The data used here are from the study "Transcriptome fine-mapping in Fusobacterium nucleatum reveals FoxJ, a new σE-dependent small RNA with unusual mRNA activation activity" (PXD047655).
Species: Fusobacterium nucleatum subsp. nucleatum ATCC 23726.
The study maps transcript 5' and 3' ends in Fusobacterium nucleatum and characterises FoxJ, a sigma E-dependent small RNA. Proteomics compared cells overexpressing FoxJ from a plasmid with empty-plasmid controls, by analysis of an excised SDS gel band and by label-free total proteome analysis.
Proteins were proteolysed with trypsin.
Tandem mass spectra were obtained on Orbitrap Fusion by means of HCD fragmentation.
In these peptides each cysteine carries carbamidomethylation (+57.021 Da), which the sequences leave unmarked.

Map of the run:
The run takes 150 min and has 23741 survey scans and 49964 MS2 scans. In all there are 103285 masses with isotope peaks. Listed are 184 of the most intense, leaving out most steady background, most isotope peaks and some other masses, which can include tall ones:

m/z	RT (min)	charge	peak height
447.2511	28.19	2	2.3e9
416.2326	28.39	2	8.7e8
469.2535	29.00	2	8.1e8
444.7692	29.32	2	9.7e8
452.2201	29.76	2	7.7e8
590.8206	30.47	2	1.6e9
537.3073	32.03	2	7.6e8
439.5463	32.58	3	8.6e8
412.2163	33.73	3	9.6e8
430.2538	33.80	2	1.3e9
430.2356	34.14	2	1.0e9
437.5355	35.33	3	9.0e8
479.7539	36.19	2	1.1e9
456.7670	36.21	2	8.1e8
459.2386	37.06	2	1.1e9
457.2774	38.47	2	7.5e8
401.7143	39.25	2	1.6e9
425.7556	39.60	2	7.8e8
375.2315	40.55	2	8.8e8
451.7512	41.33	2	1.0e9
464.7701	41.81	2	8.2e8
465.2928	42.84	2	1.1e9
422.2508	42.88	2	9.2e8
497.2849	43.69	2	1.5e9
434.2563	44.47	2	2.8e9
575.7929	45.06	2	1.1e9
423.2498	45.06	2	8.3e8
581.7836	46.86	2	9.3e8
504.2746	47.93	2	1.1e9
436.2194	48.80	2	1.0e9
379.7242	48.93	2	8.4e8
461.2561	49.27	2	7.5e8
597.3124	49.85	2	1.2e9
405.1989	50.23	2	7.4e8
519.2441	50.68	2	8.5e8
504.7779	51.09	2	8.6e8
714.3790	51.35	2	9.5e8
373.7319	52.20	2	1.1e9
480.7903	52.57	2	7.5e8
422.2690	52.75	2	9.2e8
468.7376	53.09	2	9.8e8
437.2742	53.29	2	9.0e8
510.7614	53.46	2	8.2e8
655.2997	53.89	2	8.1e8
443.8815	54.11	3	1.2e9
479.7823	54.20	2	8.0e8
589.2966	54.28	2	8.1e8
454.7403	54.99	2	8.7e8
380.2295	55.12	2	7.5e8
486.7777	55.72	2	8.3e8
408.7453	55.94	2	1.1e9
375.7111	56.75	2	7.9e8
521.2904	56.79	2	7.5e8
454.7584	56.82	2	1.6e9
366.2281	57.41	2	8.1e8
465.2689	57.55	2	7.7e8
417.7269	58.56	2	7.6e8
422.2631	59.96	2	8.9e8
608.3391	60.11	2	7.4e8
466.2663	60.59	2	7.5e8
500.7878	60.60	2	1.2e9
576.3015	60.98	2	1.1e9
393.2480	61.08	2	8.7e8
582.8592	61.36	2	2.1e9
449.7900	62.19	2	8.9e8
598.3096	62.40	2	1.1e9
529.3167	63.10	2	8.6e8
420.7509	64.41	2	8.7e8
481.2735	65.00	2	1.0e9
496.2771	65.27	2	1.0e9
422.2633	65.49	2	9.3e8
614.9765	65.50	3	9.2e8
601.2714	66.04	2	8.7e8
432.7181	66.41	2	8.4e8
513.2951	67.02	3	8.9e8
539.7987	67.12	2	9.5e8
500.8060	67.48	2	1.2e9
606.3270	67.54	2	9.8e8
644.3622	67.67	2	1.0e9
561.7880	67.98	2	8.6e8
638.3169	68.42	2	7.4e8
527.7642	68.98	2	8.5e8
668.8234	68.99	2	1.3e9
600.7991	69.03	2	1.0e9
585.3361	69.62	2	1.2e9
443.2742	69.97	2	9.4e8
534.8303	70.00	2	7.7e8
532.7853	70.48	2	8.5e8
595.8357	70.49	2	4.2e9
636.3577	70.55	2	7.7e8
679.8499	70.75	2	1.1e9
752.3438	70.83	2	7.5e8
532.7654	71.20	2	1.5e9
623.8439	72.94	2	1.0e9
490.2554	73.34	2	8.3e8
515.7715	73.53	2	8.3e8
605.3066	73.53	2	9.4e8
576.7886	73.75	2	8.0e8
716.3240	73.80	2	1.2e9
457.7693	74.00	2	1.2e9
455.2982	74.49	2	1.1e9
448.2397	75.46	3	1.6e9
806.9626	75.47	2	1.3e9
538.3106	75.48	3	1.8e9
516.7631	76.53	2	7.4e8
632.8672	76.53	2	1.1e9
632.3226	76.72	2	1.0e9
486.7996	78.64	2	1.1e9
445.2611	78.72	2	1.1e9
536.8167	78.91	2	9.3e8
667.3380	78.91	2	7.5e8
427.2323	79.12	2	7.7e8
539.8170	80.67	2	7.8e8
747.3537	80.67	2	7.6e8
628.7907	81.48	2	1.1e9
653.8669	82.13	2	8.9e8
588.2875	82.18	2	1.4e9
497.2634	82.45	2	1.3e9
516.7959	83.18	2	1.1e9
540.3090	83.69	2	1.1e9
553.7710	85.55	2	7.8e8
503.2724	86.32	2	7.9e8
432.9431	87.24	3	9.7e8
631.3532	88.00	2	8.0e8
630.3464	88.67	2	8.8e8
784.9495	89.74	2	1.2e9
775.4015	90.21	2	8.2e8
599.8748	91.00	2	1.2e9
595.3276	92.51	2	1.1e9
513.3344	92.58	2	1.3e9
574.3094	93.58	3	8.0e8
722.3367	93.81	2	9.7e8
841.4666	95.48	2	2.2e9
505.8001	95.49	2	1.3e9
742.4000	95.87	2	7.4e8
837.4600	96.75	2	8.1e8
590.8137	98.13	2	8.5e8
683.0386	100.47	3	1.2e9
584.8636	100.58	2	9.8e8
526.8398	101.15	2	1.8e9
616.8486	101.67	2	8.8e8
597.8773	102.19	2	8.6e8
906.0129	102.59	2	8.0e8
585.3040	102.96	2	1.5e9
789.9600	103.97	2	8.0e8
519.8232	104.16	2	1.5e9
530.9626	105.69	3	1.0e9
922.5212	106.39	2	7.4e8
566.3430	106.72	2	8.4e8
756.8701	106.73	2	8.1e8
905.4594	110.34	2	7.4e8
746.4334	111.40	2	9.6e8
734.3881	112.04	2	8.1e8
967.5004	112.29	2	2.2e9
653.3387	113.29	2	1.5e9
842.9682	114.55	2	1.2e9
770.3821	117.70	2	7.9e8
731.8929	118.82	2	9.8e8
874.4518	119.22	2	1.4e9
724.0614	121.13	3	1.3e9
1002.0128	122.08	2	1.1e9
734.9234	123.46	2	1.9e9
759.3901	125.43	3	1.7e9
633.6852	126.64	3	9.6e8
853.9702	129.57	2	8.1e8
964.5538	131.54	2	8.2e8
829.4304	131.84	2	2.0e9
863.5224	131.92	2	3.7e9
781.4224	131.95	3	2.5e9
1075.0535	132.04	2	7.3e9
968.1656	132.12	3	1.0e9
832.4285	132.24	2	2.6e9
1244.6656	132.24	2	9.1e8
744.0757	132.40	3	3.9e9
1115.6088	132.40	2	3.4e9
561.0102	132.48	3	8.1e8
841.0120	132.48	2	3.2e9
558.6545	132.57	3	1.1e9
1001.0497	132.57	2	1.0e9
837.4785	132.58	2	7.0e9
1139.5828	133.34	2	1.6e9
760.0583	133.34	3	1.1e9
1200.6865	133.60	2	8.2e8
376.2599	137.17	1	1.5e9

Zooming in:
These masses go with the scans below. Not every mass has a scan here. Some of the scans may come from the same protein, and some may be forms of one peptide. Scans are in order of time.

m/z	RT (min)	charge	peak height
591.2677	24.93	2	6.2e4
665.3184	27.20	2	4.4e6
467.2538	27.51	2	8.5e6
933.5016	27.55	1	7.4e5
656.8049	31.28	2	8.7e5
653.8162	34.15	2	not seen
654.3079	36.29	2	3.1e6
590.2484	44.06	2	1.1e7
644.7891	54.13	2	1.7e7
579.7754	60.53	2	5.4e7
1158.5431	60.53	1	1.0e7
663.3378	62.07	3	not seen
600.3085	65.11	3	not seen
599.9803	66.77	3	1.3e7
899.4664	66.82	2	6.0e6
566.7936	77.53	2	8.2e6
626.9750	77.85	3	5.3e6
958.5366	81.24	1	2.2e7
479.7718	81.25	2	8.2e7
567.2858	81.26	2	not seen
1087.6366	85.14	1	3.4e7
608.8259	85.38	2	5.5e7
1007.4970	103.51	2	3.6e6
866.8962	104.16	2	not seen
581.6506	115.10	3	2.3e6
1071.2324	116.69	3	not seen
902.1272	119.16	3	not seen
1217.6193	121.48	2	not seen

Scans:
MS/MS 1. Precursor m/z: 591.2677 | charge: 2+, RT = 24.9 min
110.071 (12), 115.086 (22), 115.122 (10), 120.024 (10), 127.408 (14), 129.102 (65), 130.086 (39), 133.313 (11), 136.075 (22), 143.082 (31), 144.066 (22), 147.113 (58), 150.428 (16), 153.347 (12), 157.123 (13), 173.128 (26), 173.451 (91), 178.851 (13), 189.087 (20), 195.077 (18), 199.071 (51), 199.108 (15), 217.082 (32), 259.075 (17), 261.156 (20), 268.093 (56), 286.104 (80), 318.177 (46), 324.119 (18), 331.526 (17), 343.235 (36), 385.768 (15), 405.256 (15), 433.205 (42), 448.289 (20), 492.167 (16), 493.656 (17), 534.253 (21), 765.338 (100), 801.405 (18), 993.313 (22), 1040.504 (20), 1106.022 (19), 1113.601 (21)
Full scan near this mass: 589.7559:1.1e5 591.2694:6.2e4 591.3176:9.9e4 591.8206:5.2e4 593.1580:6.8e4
Leading candidate: DTSIGSSTN(+0.98)GNK
How sure: near certain
Explained peaks: 765.338 -> y8; 286.104 -> b3-H2O; 129.102 -> y1-H2O; 147.113 -> y1; 199.071 -> b2-H2O; 318.177 -> y3; 433.205 -> y4; 130.086 -> y1-NH3; 217.082 -> b2; 534.253 -> y5; 189.087 -> a2; 261.156 -> y2

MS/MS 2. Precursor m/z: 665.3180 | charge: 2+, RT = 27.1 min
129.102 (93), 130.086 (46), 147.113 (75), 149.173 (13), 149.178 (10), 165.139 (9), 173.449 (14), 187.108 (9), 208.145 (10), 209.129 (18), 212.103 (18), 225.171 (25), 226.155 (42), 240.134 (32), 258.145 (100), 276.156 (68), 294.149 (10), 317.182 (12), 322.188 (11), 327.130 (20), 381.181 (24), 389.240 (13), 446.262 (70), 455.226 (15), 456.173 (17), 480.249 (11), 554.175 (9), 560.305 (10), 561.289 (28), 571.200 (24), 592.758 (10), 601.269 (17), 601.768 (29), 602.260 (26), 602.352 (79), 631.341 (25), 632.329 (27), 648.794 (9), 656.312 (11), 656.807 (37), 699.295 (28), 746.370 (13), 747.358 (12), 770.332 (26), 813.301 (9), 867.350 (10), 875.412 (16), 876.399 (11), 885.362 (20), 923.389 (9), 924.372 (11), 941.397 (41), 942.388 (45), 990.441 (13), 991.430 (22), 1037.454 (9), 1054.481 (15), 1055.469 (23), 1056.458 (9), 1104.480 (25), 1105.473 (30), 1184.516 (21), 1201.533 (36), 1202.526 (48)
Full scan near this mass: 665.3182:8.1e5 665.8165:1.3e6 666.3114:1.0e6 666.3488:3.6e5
Leading candidate: KPNDEDANGIEK
How sure: near certain
Explained peaks: 258.145 -> y2-H2O; 129.102 -> y1-H2O; 147.113 -> y1; 446.262 -> y4; 276.156 -> y2; 1202.526 -> y11 isotope; 130.086 -> y1-NH3; 226.155 -> b2; 941.397 -> b9; 656.807 -> prec-NH3++; 1201.533 -> y11; 699.295 -> b6; 770.332 -> b7; 1104.480 -> y10; 631.341 -> y6; 571.200 -> int(PNDED); 1184.516 -> y11-NH3; 327.130 -> int(PND); 212.103 -> int(PN); 209.129 -> b2-NH3; 601.269 -> y11++; 456.173 -> int(PNDE); 875.412 -> y8; 1054.481 -> b10; 455.226 -> b4; 746.370 -> y7; 990.441 -> y9; 389.240 -> y3; 924.372 -> b9-NH3; 322.188 -> b3-H2O; 656.312 -> prec-H2O++; 208.145 -> b2-H2O; 560.305 -> y5; 592.758 -> y11-NH3++; 867.350 -> b8-NH3; 923.389 -> b9-H2O; 1037.454 -> b10-NH3

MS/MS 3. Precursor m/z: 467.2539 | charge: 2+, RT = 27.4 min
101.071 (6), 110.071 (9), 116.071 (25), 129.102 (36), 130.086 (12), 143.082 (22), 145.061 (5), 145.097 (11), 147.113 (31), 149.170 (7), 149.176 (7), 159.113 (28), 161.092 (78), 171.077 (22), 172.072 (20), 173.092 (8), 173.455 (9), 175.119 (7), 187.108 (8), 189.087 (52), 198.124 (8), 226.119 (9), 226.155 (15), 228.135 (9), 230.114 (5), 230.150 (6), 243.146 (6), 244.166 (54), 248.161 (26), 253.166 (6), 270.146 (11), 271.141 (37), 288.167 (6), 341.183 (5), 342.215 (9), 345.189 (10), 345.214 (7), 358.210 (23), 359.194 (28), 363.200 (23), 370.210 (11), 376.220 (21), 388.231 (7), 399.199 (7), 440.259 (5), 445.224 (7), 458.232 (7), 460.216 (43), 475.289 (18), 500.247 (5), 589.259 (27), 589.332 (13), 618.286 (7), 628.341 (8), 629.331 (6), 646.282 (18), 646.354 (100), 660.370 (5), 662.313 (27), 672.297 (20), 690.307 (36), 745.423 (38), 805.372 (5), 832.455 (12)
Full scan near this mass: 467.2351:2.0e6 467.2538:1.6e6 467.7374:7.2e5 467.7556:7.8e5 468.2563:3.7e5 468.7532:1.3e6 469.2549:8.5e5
Leading candidate: TSVGNVQTK
How sure: near certain
Explained peaks: 646.354 -> y6; 161.092 -> a2; 189.087 -> b2; 745.423 -> y7; 271.141 -> int(VGN); 129.102 -> y1-H2O; 147.113 -> y1; 159.113 -> int(SV-CO); 359.194 -> y3-NH3; 248.161 -> y2; 358.210 -> y3-H2O; 171.077 -> b2-H2O; 376.220 -> y3; 172.072 -> int(GN); 475.289 -> y4; 589.332 -> y5; 832.455 -> y8; 130.086 -> y1-NH3; 270.146 -> b3-H2O; 370.210 -> int(VGNV); 228.135 -> int(VQ); 628.341 -> y6-H2O; 187.108 -> int(SV); 399.199 -> int(GNVQ); 101.071 -> imm. Q; 629.331 -> y6-NH3; 230.150 -> y2-H2O; 230.114 -> int(QT)

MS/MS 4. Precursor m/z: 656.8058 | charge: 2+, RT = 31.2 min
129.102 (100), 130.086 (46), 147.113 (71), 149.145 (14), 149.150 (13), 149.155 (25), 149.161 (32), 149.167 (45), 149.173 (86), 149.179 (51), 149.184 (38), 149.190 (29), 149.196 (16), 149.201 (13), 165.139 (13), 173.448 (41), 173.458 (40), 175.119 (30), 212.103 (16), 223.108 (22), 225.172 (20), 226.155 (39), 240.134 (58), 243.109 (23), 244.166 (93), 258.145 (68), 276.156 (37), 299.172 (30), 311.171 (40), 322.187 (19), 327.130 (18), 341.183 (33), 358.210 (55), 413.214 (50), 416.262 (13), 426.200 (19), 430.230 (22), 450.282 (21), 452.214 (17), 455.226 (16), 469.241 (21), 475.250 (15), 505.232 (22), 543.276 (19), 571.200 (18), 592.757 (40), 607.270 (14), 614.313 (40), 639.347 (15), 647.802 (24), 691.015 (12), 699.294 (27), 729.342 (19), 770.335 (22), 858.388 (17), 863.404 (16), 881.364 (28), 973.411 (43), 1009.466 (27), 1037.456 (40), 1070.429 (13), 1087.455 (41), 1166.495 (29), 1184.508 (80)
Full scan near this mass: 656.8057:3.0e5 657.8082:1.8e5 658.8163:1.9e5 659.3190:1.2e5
Relative to scan 2, this peptide measures about 17.02 Da lighter. Recurring here: scan 2's b2, b4, b6, b7, y1 and y2. Shifted by that mass: that scan's b10 to 1037.456, y5 to 543.276, y6 to 614.313, y7 to 729.342, y8 to 858.388.
Leading candidate: KPNDEDAN(-17.03)GIEK
How sure: likely
Explained peaks: 129.102 -> y1-H2O; 1184.508 -> y11; 147.113 -> y1; 258.145 -> y2-H2O; 130.086 -> y1-NH3; 973.411 -> y9; 1087.455 -> y10; 592.757 -> y11++; 1037.456 -> b10; 614.313 -> y6; 226.155 -> b2; 276.156 -> y2; 1166.495 -> b11; 1009.466 -> a10; 699.294 -> b6; 647.802 -> prec-H2O++; 770.335 -> b7; 322.187 -> b3-H2O; 543.276 -> y5; 729.342 -> y7; 327.130 -> int(PND); 571.200 -> int(PNDED); 858.388 -> y8; 455.226 -> b4; 1070.429 -> y10-NH3

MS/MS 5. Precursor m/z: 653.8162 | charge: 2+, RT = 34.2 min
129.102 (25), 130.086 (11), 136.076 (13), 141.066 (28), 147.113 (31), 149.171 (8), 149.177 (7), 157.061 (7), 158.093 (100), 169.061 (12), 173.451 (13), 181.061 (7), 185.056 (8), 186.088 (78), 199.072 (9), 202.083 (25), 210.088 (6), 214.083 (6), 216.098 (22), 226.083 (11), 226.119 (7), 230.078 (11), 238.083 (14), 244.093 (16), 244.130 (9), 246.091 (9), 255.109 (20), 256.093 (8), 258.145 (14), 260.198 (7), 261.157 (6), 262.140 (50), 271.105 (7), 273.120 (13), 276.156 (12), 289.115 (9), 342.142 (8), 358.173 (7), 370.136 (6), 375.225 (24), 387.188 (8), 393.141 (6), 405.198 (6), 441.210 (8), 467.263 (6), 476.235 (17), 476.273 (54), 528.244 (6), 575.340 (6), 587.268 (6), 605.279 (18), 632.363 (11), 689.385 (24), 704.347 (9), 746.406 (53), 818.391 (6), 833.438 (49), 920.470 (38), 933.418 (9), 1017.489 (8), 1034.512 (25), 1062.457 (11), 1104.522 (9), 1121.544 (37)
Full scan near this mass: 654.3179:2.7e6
Leading candidate: NASNSSGGGVTIDK
How sure: near certain
Explained peaks: 158.093 -> a2; 186.088 -> b2; 476.273 -> y4; 746.406 -> y8; 262.140 -> y2; 833.438 -> y9; 920.470 -> y10; 1121.544 -> y12; 147.113 -> y1; 1034.512 -> y11; 202.083 -> int(SN); 129.102 -> y1-H2O; 375.225 -> y3; 689.385 -> y7; 255.109 -> b3-H2O; 258.145 -> int(GVT); 273.120 -> b3; 169.061 -> b2-NH3; 632.363 -> y6; 130.086 -> y1-NH3; 289.115 -> int(SNS); 244.130 -> y2-H2O; 1104.522 -> y12-NH3; 256.093 -> b3-NH3; 1017.489 -> y11-NH3; 271.105 -> int(SNS-H2O); 370.136 -> b4-NH3; 575.340 -> y5

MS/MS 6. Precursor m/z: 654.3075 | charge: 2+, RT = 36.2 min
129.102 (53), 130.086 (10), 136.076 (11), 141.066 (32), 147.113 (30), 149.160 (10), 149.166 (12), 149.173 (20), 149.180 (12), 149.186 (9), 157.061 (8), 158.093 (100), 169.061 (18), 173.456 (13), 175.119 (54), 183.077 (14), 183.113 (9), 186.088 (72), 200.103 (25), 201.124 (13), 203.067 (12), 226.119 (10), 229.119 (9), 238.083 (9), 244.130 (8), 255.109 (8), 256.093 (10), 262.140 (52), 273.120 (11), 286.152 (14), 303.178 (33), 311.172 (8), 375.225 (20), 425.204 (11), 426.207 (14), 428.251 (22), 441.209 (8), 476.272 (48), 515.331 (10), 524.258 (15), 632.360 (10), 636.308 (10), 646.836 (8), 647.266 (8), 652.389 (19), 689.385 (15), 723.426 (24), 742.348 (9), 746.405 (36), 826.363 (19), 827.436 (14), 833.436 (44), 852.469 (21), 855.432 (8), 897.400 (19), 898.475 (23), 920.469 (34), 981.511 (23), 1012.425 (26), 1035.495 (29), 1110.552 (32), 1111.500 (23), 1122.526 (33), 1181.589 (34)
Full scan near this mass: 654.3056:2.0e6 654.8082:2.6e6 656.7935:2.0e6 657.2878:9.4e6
Compared with scan 5, this peptide measures about 0.98 Da heavier. Shared peaks include that scan's y2, y3, y4, y6, y7, y8, y9 and y10. Moved by the same mass: that scan's y11 to 1035.495, y12 to 1122.526.
Leading candidate: NASN(+0.98)SSGGGVTIDK
How sure: near certain
Explained peaks: 158.093 -> a2; 186.088 -> b2; 129.102 -> y1-H2O; 262.140 -> y2; 476.272 -> y4; 833.436 -> y9; 746.405 -> y8; 920.469 -> y10; 1122.526 -> y12; 147.113 -> y1; 1035.495 -> y11; 375.225 -> y3; 169.061 -> b2-NH3; 689.385 -> y7; 201.124 -> int(VT); 203.067 -> int(SN(+0.98)); 273.120 -> b3; 130.086 -> y1-NH3; 256.093 -> b3-NH3; 632.360 -> y6; 229.119 -> int(ID); 183.113 -> int(VT-H2O); 255.109 -> b3-H2O; 244.130 -> y2-H2O

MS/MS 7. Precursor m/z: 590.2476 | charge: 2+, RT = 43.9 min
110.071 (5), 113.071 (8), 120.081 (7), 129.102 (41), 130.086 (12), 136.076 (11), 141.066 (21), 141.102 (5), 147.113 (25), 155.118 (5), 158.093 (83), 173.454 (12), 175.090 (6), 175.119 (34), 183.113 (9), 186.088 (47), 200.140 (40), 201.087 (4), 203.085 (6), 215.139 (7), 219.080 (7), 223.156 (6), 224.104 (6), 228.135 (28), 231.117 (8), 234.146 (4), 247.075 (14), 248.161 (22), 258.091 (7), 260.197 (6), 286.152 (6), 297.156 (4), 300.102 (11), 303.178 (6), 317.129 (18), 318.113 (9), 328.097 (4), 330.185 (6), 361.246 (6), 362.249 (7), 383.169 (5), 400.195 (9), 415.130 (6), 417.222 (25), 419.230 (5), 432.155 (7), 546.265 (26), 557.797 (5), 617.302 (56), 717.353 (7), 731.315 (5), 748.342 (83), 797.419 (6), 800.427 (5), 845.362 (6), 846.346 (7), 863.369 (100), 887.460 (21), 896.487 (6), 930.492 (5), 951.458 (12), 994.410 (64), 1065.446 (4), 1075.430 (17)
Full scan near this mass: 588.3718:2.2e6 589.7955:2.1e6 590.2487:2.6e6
Leading candidate: NAMDMAENQR
How sure: near certain
Explained peaks: 863.369 -> y7; 158.093 -> a2; 748.342 -> y6; 994.410 -> y8; 617.302 -> y5; 186.088 -> b2; 175.119 -> y1; 546.265 -> y4; 417.222 -> y3; 317.129 -> b3; 247.075 -> int(MD); 300.102 -> b3-NH3; 318.113 -> int(AMD); 400.195 -> y3-NH3; 846.346 -> y7-NH3; 432.155 -> b4; 219.080 -> int(MD-CO); 303.178 -> y2; 286.152 -> y2-NH3; 175.090 -> int(AM-CO); 203.085 -> int(AM); 415.130 -> b4-NH3; 845.362 -> y7-H2O; 731.315 -> y6-NH3; 201.087 -> int(AE); 1065.446 -> y9

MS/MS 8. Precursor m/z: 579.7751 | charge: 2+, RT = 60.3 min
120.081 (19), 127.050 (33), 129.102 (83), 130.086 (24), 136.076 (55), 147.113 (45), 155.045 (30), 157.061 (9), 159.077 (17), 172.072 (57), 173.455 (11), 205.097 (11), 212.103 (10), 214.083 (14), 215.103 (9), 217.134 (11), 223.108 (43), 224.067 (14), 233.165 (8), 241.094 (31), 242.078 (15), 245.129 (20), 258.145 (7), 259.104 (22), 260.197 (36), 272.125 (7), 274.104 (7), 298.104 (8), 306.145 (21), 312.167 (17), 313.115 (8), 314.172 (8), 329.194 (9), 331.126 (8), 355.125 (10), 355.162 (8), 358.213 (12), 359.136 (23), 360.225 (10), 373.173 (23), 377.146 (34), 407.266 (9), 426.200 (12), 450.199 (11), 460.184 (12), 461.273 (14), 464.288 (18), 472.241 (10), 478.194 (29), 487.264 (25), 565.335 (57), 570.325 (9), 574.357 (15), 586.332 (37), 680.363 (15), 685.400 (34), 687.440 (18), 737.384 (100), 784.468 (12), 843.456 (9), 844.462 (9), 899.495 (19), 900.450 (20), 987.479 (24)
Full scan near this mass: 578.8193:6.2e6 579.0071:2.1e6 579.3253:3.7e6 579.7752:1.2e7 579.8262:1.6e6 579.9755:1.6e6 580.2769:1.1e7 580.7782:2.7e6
Leading candidate: GNSYGDTGFIK
How sure: near certain
Explained peaks: 737.384 -> y7; 129.102 -> y1-H2O; 172.072 -> b2; 565.335 -> y5; 136.076 -> imm. Y; 147.113 -> y1; 260.197 -> y2; 241.094 -> b3-H2O; 155.045 -> b2-NH3; 987.479 -> y9; 130.086 -> y1-NH3; 259.104 -> b3; 306.145 -> int(TGF); 900.450 -> y8; 120.081 -> imm. F; 464.288 -> y4; 680.363 -> y6; 242.078 -> b3-NH3; 205.097 -> int(GF); 407.266 -> y3; 331.126 -> int(GDTG); 274.104 -> int(GDT)
Probable co-eluting peptide: TGVDVVVGTPGR (2+, m/z 578.82): 159.077 -> b2; 258.145 -> b3; 329.194 -> y3; 373.173 -> b4; 472.241 -> b5; 487.264 -> y5; 586.332 -> y6; 685.400 -> y7; 784.468 -> y8; 899.495 -> y9

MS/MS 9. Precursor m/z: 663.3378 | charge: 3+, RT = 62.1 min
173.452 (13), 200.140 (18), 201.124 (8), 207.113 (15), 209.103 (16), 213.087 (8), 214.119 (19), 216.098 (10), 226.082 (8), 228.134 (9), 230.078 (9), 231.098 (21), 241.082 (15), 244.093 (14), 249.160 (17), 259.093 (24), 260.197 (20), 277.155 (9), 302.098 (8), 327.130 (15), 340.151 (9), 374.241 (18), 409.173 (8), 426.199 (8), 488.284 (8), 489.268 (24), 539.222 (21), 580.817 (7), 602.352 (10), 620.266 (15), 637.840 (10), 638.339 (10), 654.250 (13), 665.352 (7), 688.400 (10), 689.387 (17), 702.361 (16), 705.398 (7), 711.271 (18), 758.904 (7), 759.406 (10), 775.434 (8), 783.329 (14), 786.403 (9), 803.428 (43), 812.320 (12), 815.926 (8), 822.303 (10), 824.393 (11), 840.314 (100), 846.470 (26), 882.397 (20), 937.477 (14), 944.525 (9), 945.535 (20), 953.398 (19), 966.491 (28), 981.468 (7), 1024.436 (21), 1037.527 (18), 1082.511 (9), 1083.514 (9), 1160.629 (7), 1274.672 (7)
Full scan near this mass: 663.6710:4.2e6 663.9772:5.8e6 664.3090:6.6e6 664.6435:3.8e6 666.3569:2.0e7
Leading candidate: EEVNLENSQVATREELK
How sure: near certain
Explained peaks: 846.470 -> y7; 259.093 -> b2; 231.098 -> a2; 945.535 -> y8; 260.197 -> y2; 702.361 -> y12++; 241.082 -> b2-H2O; 638.339 -> y11++ isotope; 759.406 -> y13++ isotope; 637.840 -> y11++; 340.151 -> b3-H2O; 815.926 -> y14++; 775.434 -> y6; 580.817 -> y10++; 1274.672 -> y11; 1160.629 -> y10; 758.904 -> y13++

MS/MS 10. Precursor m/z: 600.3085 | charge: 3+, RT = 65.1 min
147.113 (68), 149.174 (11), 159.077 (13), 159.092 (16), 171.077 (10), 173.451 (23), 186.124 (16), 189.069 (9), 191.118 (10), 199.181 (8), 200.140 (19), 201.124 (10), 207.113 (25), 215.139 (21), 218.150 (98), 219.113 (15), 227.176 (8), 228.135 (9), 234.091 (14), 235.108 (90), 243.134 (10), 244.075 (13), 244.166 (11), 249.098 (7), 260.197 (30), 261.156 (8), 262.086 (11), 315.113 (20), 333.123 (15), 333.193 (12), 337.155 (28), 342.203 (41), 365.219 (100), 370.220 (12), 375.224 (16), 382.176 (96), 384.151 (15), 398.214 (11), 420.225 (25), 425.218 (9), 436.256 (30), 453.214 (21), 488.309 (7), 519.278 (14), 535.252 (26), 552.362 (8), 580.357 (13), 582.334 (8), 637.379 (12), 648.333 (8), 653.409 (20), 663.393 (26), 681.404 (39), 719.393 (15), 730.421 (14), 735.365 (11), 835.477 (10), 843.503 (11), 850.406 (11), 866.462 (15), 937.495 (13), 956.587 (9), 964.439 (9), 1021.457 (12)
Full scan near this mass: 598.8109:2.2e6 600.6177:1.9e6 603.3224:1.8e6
Leading candidate: VGGRPLTPGNDSLN(+0.98)SWK
How sure: near certain
Explained peaks: 147.113 -> y1; 681.404 -> b7; 663.393 -> b7-H2O; 535.252 -> y4; 420.225 -> y3; 653.409 -> a7; 159.092 -> imm. W; 186.124 -> a3; 384.151 -> int(PGND); 580.357 -> b6; 370.220 -> b4; 1021.457 -> y9; 333.193 -> y2; 735.365 -> y6; 835.477 -> b9; 964.439 -> y8; 648.333 -> y5; 552.362 -> a6

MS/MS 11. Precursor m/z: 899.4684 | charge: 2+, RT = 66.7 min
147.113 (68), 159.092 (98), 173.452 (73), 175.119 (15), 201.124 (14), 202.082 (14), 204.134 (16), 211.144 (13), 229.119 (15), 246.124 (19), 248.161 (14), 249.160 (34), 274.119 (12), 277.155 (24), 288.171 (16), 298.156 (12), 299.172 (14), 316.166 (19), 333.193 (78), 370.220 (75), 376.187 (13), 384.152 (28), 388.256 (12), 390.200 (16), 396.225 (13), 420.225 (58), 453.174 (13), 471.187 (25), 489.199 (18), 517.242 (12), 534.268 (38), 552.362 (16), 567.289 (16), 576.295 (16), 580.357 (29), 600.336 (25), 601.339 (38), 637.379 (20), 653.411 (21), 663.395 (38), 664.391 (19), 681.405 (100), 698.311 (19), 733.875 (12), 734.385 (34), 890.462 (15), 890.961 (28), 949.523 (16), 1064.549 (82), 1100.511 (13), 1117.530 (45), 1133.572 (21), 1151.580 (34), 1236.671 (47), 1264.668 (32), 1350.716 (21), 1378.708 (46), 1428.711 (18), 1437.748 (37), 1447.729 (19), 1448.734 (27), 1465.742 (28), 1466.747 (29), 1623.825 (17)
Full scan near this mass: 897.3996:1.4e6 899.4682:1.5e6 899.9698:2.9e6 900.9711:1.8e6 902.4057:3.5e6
Against scan 10, the neutral mass is about 0.98 Da lighter. Recurring here: that scan's b4, b6, b7, y1, y2 and y3. Moved by the same mass: that scan's y4 to 534.268, y6 to 734.385.
Leading candidate: VGGRPLTPGNDSLNSWK
How sure: near certain
Explained peaks: 681.405 -> b7; 159.092 -> imm. W; 1064.549 -> b11; 333.193 -> y2; 370.220 -> b4; 147.113 -> y1; 420.225 -> y3; 1236.671 -> a13; 1378.708 -> b14; 1117.530 -> y10; 534.268 -> y4; 663.395 -> b7-H2O; 1437.748 -> a15; 734.385 -> y6; 1151.580 -> b12; 1264.668 -> b13; 1466.747 -> b15 isotope; 580.357 -> b6; 1465.742 -> b15; 890.961 -> prec-NH3++; 384.152 -> int(PGND); 1448.734 -> b15-H2O isotope; 471.187 -> int(PGNDS); 653.411 -> a7; 1133.572 -> b12-H2O; 1350.716 -> a14; 1447.729 -> b15-H2O; 316.166 -> y2-NH3; 246.124 -> int(SW-CO); 1428.711 -> y13; 1623.825 -> y15-H2O; 949.523 -> b10; 576.295 -> b12++; 552.362 -> a6; 567.289 -> b12-H2O++; 890.462 -> prec-H2O++; 202.082 -> int(NS); 201.124 -> int(SL); 211.144 -> int(PL); 1100.511 -> y10-NH3; 274.119 -> int(SW); 517.242 -> y4-NH3

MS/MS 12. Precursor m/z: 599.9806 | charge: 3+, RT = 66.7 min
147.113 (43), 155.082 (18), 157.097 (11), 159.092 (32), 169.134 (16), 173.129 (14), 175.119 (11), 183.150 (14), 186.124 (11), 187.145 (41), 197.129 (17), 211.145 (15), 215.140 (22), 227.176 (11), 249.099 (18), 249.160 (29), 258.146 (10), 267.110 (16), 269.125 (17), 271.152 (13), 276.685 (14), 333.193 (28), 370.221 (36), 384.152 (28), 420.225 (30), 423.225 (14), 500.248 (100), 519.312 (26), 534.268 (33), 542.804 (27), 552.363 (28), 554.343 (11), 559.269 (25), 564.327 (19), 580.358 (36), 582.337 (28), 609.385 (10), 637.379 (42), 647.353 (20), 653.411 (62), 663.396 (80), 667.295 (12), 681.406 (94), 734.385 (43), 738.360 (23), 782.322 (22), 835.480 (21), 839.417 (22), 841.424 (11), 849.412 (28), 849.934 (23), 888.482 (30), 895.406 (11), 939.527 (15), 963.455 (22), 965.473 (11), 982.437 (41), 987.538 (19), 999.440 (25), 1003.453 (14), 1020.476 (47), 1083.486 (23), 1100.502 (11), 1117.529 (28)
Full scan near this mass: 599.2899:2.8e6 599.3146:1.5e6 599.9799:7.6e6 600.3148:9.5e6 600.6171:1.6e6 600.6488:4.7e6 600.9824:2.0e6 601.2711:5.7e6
The same neutral mass as scan 11, at another charge and at about the same time. Shared peaks include that scan's b6, b7, y1, y2, y3, y4, y6 and y10.
Leading candidate: VGGRPLTPGNDSLNSWK
How sure: near certain
Explained peaks: 681.406 -> b7; 663.396 -> b7-H2O; 653.411 -> a7; 1020.476 -> y9; 734.385 -> y6; 147.113 -> y1; 187.145 -> int(LT-CO); 370.221 -> b4; 580.358 -> b6; 534.268 -> y4; 159.092 -> imm. W; 420.225 -> y3; 384.152 -> int(PGND); 333.193 -> y2; 552.363 -> a6; 1117.529 -> y10; 849.412 -> y7; 559.269 -> y10++; 849.934 -> y16++; 963.455 -> y8; 215.140 -> int(LT); 835.480 -> b9; 647.353 -> y5; 155.082 -> int(PG); 269.125 -> int(PGN); 197.129 -> int(LT-H2O); 211.145 -> int(PL); 183.150 -> int(PL-CO); 1003.453 -> y9-NH3; 271.152 -> int(GGR); 157.097 -> b2; 841.424 -> y16-NH3++; 186.124 -> a3; 1100.502 -> y10-NH3

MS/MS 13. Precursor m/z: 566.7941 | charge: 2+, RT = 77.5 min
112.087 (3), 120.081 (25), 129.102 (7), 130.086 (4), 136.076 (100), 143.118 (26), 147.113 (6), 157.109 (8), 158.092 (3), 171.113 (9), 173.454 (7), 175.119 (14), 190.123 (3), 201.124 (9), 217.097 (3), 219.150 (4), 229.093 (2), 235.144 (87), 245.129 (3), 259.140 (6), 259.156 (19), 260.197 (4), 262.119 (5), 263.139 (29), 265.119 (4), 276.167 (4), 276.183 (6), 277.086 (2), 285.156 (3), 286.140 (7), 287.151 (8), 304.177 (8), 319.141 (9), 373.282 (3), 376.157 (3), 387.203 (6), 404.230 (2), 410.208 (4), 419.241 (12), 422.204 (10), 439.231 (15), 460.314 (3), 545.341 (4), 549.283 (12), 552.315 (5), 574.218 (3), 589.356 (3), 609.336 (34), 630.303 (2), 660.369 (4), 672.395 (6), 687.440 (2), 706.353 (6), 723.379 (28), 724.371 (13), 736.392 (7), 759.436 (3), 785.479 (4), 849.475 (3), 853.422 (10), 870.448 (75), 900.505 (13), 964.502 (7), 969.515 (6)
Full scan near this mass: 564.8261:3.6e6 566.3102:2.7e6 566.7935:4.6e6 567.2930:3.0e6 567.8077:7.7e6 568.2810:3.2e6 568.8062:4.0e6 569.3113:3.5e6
Leading candidate: YVFNGIYTR
How sure: near certain
Explained peaks: 136.076 -> imm. Y; 235.144 -> a2; 870.448 -> y7; 609.336 -> y5; 263.139 -> b2; 723.379 -> y6; 143.118 -> int(GI-CO); 120.081 -> imm. F; 439.231 -> y3; 175.119 -> y1; 853.422 -> y7-NH3; 422.204 -> y3-NH3; 171.113 -> int(GI); 319.141 -> int(FNG); 157.109 -> y1-H2O; 706.353 -> y6-NH3; 969.515 -> y8; 259.140 -> y2-NH3; 262.119 -> int(FN); 552.315 -> y4; 265.119 -> int(YT); 410.208 -> b3; 276.167 -> y2; 112.087 -> imm. R-NH3; 285.156 -> int(NGI); 158.092 -> y1-NH3; 245.129 -> b2-H2O

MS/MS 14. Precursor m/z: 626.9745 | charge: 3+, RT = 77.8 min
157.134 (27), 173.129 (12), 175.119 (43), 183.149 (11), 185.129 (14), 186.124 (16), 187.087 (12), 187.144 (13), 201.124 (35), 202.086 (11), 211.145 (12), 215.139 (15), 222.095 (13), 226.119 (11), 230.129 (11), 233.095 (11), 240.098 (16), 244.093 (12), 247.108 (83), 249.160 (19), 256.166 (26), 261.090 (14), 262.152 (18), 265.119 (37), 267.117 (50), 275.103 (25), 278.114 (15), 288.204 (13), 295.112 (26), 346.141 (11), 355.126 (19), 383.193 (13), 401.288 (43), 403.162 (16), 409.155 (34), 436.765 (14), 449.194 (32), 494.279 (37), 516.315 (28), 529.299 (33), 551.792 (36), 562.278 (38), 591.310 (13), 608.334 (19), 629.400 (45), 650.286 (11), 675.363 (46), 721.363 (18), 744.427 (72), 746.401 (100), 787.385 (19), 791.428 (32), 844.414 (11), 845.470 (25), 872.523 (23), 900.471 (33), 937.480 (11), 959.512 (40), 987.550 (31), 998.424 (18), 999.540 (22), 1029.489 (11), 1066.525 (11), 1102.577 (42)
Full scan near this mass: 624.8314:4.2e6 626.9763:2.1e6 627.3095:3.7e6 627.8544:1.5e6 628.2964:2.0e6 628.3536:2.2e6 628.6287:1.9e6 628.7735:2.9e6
Leading candidate: EYQQDLN(+0.98)DKDLDIIR
How sure: near certain
Explained peaks: 744.427 -> y6; 629.400 -> y5; 175.119 -> y1; 401.288 -> y3; 1102.577 -> y9; 494.279 -> y8++; 265.119 -> a2; 551.792 -> y9++; 987.550 -> y8; 516.315 -> y4; 275.103 -> b2-H2O; 872.523 -> y7; 608.334 -> y10++; 721.363 -> y12-NH3++; 403.162 -> b3-H2O; 436.765 -> y7++; 288.204 -> y2

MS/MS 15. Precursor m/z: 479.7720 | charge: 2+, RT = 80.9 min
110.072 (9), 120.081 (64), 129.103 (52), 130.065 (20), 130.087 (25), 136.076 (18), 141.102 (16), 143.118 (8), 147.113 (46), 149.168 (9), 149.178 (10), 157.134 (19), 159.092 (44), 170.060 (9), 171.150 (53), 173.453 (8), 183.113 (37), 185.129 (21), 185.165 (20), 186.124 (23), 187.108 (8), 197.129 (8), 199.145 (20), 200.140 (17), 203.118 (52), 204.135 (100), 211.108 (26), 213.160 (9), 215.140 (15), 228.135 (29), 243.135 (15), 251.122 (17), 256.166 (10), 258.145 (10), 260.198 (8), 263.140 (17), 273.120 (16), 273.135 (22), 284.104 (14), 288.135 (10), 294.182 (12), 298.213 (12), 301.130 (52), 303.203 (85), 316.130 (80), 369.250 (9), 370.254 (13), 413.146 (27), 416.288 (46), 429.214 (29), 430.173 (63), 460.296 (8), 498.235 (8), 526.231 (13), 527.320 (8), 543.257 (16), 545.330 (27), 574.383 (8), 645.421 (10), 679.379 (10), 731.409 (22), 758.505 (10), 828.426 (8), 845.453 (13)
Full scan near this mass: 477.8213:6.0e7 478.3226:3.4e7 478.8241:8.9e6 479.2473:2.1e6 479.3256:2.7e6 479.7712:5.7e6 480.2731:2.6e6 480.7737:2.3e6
Leading candidate: INWEIVGK
How sure: near certain
Explained peaks: 204.135 -> y2; 303.203 -> y3; 430.173 -> int(NWE); 129.103 -> y1-H2O; 147.113 -> y1; 416.288 -> y4; 159.092 -> imm. W; 228.135 -> b2; 429.214 -> int(WEI); 545.330 -> y5; 211.108 -> b2-NH3; 130.087 -> y1-NH3; 186.124 -> y2-H2O; 731.409 -> y6; 200.140 -> a2; 543.257 -> b4; 526.231 -> b4-NH3; 845.453 -> y7; 187.108 -> y2-NH3; 828.426 -> y7-NH3; 527.320 -> y5-H2O

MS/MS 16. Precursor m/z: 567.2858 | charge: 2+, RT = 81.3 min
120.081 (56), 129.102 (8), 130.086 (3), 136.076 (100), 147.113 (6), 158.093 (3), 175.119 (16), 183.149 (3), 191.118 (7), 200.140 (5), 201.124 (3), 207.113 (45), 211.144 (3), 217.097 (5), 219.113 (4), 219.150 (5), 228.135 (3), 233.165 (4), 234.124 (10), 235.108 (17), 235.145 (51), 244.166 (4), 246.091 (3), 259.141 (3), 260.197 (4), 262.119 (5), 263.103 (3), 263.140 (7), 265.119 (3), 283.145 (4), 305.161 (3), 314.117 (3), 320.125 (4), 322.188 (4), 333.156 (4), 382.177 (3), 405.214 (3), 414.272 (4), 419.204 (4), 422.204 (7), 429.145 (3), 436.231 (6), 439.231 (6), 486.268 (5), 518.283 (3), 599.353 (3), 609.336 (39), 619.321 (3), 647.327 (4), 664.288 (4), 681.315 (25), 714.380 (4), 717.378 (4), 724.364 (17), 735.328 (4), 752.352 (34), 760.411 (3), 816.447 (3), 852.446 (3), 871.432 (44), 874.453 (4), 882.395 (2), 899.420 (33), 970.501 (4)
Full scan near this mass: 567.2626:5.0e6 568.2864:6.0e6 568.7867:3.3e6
Against scan 13, this peptide measures about 0.98 Da heavier. The peaks in common include that scan's b2, y1, y3 and y5. Moved by the same mass: that scan's y6 to 724.364, y7 to 871.432, y8 to 970.501.
Leading candidate: YVFN(+0.98)GIYTR
How sure: near certain
Explained peaks: 136.076 -> imm. Y; 120.081 -> imm. F; 235.145 -> a2; 871.432 -> y7; 609.336 -> y5; 235.108 -> int(FN(+0.98)-CO); 724.364 -> y6; 175.119 -> y1; 263.140 -> b2; 422.204 -> y3-NH3; 439.231 -> y3; 320.125 -> int(FN(+0.98)G); 970.501 -> y8; 259.141 -> y2-NH3; 158.093 -> y1-NH3; 265.119 -> int(YT); 263.103 -> int(FN(+0.98))

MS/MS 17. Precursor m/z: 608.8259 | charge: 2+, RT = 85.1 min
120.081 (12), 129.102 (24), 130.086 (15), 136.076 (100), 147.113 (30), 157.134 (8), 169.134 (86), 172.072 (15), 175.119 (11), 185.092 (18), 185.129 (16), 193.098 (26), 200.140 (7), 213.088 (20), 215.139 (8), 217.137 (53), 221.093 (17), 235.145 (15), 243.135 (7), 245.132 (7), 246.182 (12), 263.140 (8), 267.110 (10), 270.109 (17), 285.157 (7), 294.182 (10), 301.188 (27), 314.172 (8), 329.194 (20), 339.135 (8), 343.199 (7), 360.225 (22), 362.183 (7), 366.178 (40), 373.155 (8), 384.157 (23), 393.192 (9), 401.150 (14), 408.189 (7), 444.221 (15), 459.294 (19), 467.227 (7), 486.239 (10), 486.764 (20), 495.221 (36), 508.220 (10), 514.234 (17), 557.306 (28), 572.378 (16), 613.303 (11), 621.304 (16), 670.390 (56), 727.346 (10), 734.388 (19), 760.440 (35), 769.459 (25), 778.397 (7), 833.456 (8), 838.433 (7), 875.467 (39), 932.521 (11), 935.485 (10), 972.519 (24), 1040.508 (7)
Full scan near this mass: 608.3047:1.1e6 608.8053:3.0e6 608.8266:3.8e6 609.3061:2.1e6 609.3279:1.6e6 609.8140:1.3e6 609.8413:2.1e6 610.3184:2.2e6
Leading candidate: LMPDGMLVNVK
How sure: near certain
Explained peaks: 217.137 -> a2; 875.467 -> y8; 760.440 -> y7; 147.113 -> y1; 972.519 -> y9; 129.102 -> y1-H2O; 360.225 -> y3; 486.764 -> y9++; 459.294 -> y4; 270.109 -> int(PDG); 514.234 -> b5; 572.378 -> y5; 130.086 -> y1-NH3; 401.150 -> int(MPDG); 246.182 -> y2; 613.303 -> int(PDGMLV); 486.239 -> a5; 343.199 -> y3-NH3; 245.132 -> b2

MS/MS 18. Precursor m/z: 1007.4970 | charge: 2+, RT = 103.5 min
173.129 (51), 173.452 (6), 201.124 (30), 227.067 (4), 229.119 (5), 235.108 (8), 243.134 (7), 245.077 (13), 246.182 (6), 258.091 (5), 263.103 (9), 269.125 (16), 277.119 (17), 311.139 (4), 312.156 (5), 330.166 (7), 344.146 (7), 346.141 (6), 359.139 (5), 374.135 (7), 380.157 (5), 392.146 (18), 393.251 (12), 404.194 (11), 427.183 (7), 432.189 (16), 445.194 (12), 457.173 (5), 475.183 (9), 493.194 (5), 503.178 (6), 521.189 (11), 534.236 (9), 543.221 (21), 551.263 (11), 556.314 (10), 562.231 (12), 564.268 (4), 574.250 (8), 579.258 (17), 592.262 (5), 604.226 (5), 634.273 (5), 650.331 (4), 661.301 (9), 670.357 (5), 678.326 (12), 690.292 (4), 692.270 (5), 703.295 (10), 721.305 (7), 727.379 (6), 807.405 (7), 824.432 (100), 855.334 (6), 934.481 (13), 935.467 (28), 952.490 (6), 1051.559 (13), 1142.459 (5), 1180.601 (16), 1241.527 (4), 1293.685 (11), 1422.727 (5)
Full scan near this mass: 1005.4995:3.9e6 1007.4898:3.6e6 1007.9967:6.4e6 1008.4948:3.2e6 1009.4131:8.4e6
Leading candidate: TVEDFEIEVQPGNYFVK
How sure: near certain
Explained peaks: 824.432 -> y7; 173.129 -> a2; 201.124 -> b2; 935.467 -> y8-NH3; 392.146 -> int(EDF); 579.258 -> int(PGNYF); 277.119 -> int(FE); 269.125 -> int(PGN); 432.189 -> int(PGNY); 1180.601 -> y10; 1051.559 -> y9; 245.077 -> int(ED); 445.194 -> b4; 393.251 -> y3; 678.326 -> int(PGNYFV); 1293.685 -> y11; 521.189 -> int(EDFE); 556.314 -> y4; 703.295 -> b6-H2O; 263.103 -> int(DF); 574.250 -> b5-H2O; 235.108 -> int(DF-CO); 807.405 -> y7-NH3; 243.134 -> int(EI); 721.305 -> b6; 344.146 -> int(VED); 374.135 -> int(EDF-H2O); 330.166 -> b3; 427.183 -> b4-H2O; 727.379 -> y6; 246.182 -> y2; 952.490 -> y8; 1422.727 -> y12; 312.156 -> b3-H2O; 670.357 -> y5; 592.262 -> b5; 229.119 -> int(VE); 311.139 -> int(YF); 564.268 -> a5; 227.067 -> int(ED-H2O)

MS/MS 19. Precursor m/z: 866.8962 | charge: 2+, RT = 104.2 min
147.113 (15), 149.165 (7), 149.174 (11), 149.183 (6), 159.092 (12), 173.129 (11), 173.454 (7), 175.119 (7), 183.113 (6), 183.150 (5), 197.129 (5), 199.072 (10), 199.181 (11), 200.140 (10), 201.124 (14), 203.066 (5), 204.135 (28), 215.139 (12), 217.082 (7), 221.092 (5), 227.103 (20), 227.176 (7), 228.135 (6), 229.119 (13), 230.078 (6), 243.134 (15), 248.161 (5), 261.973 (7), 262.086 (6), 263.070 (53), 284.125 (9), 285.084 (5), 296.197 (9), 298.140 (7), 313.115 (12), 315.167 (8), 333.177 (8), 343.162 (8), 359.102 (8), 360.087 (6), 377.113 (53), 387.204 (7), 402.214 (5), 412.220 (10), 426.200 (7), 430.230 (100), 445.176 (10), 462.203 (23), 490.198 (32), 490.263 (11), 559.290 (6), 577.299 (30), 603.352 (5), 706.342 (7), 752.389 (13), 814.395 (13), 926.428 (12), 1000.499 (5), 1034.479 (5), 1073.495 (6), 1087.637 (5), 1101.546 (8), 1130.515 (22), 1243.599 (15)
Leading candidate: M(+15.99)DNILGFGYEFPEGK
How sure: near certain
Explained peaks: 430.230 -> y4; 263.070 -> b2; 377.113 -> b3; 490.198 -> b4; 577.299 -> y5; 204.135 -> y2; 462.203 -> a4; 1130.515 -> y10; 227.103 -> int(PE); 1243.599 -> y11; 147.113 -> y1; 313.115 -> b3-CH4SO; 926.428 -> y8; 199.181 -> int(IL-CO); 200.140 -> int(NI-CO); 199.072 -> b2-CH4SO; 412.220 -> y4-H2O; 284.125 -> int(PEG); 333.177 -> y3; 315.167 -> y3-H2O; 343.162 -> int(DNI); 359.102 -> b3-H2O; 227.176 -> int(IL); 426.200 -> y7-H2O++; 706.342 -> y6; 230.078 -> int(DN); 228.135 -> int(NI); 360.087 -> b3-NH3; 1073.495 -> y9; 559.290 -> y5-H2O; 221.092 -> int(GY)

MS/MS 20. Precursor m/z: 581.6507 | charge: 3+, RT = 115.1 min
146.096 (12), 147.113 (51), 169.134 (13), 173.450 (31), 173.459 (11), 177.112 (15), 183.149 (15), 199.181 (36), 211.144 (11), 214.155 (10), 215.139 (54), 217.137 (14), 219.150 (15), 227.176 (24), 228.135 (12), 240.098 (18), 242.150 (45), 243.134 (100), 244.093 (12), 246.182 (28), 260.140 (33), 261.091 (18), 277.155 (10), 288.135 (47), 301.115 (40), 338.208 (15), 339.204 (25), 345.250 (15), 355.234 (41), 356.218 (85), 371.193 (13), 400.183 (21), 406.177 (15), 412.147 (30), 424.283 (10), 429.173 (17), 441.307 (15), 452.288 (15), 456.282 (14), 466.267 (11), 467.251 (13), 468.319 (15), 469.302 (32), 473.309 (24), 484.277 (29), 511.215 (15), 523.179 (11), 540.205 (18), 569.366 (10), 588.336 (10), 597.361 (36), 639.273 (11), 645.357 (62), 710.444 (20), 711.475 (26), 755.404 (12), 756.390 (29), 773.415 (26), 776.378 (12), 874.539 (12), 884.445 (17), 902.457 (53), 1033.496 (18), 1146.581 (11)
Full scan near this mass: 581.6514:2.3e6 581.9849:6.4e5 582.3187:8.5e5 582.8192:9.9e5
Leading candidate: LELIQLMEQGDQVVK
How sure: near certain
Explained peaks: 243.134 -> b2; 356.218 -> b3; 645.357 -> y6; 215.139 -> a2; 902.457 -> y8; 147.113 -> y1; 242.150 -> int(IQ); 355.234 -> int(LIQ); 301.115 -> int(QGD); 597.361 -> b5; 199.181 -> int(LI-CO); 469.302 -> b4; 756.390 -> y7-NH3; 484.277 -> int(ELIQ); 246.182 -> y2; 773.415 -> y7; 227.176 -> int(LI); 473.309 -> y4; 400.183 -> int(GDQV); 710.444 -> b6; 261.091 -> int(ME); 1033.496 -> y9; 884.445 -> y8-H2O; 429.173 -> int(QGDQ); 345.250 -> y3; 441.307 -> a4; 338.208 -> b3-H2O; 468.319 -> int(LIQL); 456.282 -> y4-NH3; 228.135 -> int(QV); 244.093 -> int(DQ); 755.404 -> y7-H2O; 1146.581 -> y10; 569.366 -> a5; 588.336 -> y5; 214.155 -> int(IQ-CO)

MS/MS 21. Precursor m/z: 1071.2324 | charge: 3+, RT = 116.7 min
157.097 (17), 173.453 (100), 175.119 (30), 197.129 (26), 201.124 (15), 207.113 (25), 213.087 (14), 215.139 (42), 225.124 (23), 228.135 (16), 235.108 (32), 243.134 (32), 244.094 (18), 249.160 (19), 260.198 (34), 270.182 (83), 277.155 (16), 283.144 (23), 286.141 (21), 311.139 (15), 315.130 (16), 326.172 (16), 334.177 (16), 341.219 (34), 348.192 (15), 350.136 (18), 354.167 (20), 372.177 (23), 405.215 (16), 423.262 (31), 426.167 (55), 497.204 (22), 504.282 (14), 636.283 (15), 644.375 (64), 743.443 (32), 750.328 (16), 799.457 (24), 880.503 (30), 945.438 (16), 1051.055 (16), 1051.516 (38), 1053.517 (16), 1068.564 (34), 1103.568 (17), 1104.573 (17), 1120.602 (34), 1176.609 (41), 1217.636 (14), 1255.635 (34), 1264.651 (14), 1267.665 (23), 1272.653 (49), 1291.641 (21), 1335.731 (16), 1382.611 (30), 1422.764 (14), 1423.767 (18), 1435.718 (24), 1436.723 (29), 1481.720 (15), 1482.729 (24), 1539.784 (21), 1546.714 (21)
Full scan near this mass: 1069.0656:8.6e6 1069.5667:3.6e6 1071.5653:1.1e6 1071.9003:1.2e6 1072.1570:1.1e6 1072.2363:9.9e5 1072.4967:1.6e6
Leading candidate: GVLAYLENSKFISHLGNLGATQNTM(+15.99)LYLK
How sure: very likely
Explained peaks: 270.182 -> b3; 1255.635 -> y11; 260.198 -> y2; 341.219 -> b4; 423.262 -> y3; 1539.784 -> y14; 1423.767 -> b13 isotope; 157.097 -> b2; 1335.731 -> b12; 348.192 -> int(LAY); 504.282 -> b5; 1422.764 -> b13
Probable co-eluting peptide: NGEGPSWGSSLFEDNAEYGFGMHVGVEALR (3+, m/z 1071.49): 175.119 -> y1; 644.375 -> y6; 743.443 -> y7; 880.503 -> y8; 1068.564 -> y10; 1272.653 -> y12; 1435.718 -> y13

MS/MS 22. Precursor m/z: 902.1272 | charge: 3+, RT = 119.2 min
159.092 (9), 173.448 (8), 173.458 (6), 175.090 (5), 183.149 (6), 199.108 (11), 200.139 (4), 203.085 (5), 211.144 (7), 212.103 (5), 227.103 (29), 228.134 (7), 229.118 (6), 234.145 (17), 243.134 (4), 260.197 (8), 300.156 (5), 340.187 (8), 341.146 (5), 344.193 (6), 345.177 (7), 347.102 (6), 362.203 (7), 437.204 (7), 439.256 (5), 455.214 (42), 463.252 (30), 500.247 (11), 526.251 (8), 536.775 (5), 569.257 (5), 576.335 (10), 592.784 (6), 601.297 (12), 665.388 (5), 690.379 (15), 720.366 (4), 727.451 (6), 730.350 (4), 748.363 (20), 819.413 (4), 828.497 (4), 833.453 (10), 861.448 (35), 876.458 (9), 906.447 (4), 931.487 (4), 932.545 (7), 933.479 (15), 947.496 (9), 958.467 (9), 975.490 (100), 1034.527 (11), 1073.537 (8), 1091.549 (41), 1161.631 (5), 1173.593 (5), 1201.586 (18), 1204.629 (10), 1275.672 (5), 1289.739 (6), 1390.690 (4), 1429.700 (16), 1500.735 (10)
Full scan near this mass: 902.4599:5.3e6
Leading candidate: DRIDTFLNPELDALGTGWNITQSK
How sure: near certain
Explained peaks: 975.490 -> b8; 455.214 -> int(PELD); 1091.549 -> y10; 861.448 -> b7; 463.252 -> y4; 227.103 -> int(PE); 748.363 -> b6; 1201.586 -> b10; 234.145 -> y2; 1429.700 -> b12; 933.479 -> y8; 690.379 -> y6; 601.297 -> b5; 199.108 -> int(PE-CO); 500.247 -> b4; 1034.527 -> y9; 1500.735 -> b13; 576.335 -> y5; 1204.629 -> y11; 833.453 -> a7; 958.467 -> b8-NH3; 876.458 -> y7; 947.496 -> a8; 159.092 -> imm. W; 1073.537 -> y10-H2O; 526.251 -> int(PELDA); 340.187 -> int(PEL); 345.177 -> y3-NH3; 362.203 -> y3; 228.134 -> int(LN); 344.193 -> y3-H2O; 592.784 -> b10-NH3++; 229.118 -> int(ID); 300.156 -> int(LDA); 212.103 -> int(NP); 536.775 -> b9++; 341.146 -> int(NPE); 1173.593 -> a10; 1275.672 -> y12; 200.139 -> int(LN-CO); 730.350 -> b6-H2O; 1390.690 -> y13; 906.447 -> b17-NH3++; 720.366 -> a6; 243.134 -> int(EL)

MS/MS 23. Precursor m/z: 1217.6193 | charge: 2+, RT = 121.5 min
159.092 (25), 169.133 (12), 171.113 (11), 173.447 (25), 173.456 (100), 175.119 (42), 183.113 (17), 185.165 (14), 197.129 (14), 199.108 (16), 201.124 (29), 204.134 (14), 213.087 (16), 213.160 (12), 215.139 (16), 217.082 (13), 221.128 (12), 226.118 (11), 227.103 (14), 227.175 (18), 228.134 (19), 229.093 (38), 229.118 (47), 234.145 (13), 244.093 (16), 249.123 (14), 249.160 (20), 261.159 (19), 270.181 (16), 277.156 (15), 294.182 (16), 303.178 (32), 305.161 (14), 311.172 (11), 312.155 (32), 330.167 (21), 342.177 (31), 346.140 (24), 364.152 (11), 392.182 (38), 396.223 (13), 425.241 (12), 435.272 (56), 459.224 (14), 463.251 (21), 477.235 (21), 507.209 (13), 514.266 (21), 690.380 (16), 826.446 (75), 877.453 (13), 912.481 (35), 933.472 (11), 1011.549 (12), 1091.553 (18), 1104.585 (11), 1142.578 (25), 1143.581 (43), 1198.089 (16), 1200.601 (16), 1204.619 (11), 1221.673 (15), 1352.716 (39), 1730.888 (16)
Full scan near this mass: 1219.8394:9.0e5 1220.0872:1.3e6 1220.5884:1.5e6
Leading candidate: IDTFLNPELDALGTGWNITQSK via the M+1 peak
How sure: very likely
Explained peaks: 229.118 -> b2; 312.155 -> b3-H2O; 201.124 -> a2; 159.092 -> imm. W; 330.167 -> b3; 463.251 -> y4; 477.235 -> b4; 1091.553 -> y10; 690.380 -> y6; 459.224 -> b4-H2O; 234.145 -> y2; 933.472 -> y8

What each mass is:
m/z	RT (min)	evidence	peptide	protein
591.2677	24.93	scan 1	DTSIGSSTN(+0.98)GNK	Outer membrane autotransporter barrel domain protein (D5RBA4)
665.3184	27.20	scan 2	KPNDEDANGIEK	YARHG domain-containing protein (D5RDF3)
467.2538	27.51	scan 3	TSVGNVQTK	Outer membrane autotransporter barrel domain protein (D5RBA4)
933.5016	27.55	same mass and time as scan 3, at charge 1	TSVGNVQTK	Outer membrane autotransporter barrel domain protein (D5RBA4)
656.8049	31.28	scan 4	KPNDEDAN(-17.03)GIEK (uncertain)	YARHG domain-containing protein (D5RDF3), if the peptide is right
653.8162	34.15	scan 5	NASNSSGGGVTIDK	Outer membrane autotransporter barrel domain protein (D5RBA4)
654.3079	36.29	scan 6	NASN(+0.98)SSGGGVTIDK	Outer membrane autotransporter barrel domain protein (D5RBA4)
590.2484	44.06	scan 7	NAMDMAENQR	Outer membrane autotransporter barrel domain protein (D5RBA4)
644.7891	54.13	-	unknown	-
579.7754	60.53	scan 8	GNSYGDTGFIK	YARHG domain-containing protein (D5RDF3)
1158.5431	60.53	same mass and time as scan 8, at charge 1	GNSYGDTGFIK	YARHG domain-containing protein (D5RDF3)
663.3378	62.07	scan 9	EEVNLENSQVATREELK	Outer membrane autotransporter barrel domain protein (D5RBA4)
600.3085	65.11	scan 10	VGGRPLTPGNDSLN(+0.98)SWK	Outer membrane autotransporter barrel domain protein (D5RBA4)
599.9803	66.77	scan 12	VGGRPLTPGNDSLNSWK	Outer membrane autotransporter barrel domain protein (D5RBA4)
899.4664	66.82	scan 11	VGGRPLTPGNDSLNSWK	Outer membrane autotransporter barrel domain protein (D5RBA4)
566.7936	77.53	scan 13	YVFNGIYTR	Outer membrane autotransporter barrel domain protein (D5RBA4)
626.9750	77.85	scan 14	EYQQDLN(+0.98)DKDLDIIR	YARHG domain-containing protein (D5RDF3)
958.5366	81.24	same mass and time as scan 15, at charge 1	INWEIVGK	YARHG domain-containing protein (D5RDF3)
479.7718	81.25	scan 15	INWEIVGK	YARHG domain-containing protein (D5RDF3)
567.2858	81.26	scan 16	YVFN(+0.98)GIYTR	Outer membrane autotransporter barrel domain protein (D5RBA4)
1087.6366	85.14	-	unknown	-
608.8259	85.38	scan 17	LMPDGMLVNVK	YARHG domain-containing protein (D5RDF3)
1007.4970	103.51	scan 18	TVEDFEIEVQPGNYFVK	YARHG domain-containing protein (D5RDF3)
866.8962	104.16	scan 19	M(+15.99)DNILGFGYEFPEGK	YARHG domain-containing protein (D5RDF3)
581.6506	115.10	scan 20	LELIQLMEQGDQVVK	Outer membrane autotransporter barrel domain protein (D5RBA4)
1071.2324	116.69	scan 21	GVLAYLENSKFISHLGNLGATQNTM(+15.99)LYLK	a variant or close relative of Outer membrane autotransporter barrel domain protein (D5RBA4)
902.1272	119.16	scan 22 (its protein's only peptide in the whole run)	DRIDTFLNPELDALGTGWNITQSK	mrdB (rests on one peptide)
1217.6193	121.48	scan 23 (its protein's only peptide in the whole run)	IDTFLNPELDALGTGWNITQSK via the M+1 peak	mrdB (rests on one peptide)

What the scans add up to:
- Scans 1, 3, 5, 6, 7, 9, 10, 11, 12, 13, 16, 20 and 21: 9 peptides of Outer membrane autotransporter barrel domain protein (HMPREF0397_0489, D5RBA4) or of its close relatives.
- Scans 2, 8, 14, 15, 17, 18 and 19: 7 peptides of YARHG domain-containing protein (HMPREF0397_1238, D5RDF3). These scans cover residues 55-65, 196-212, 224-231, 242-253, 284-298 and 315-340 of its 395 residues. Scan 4 may belong here too.
- Scans 22 and 23: 2 peptides of Peptidoglycan glycosyltransferase RodA (mrdB, D5RAC7). These scans cover residues 209-232 of its 366 residues.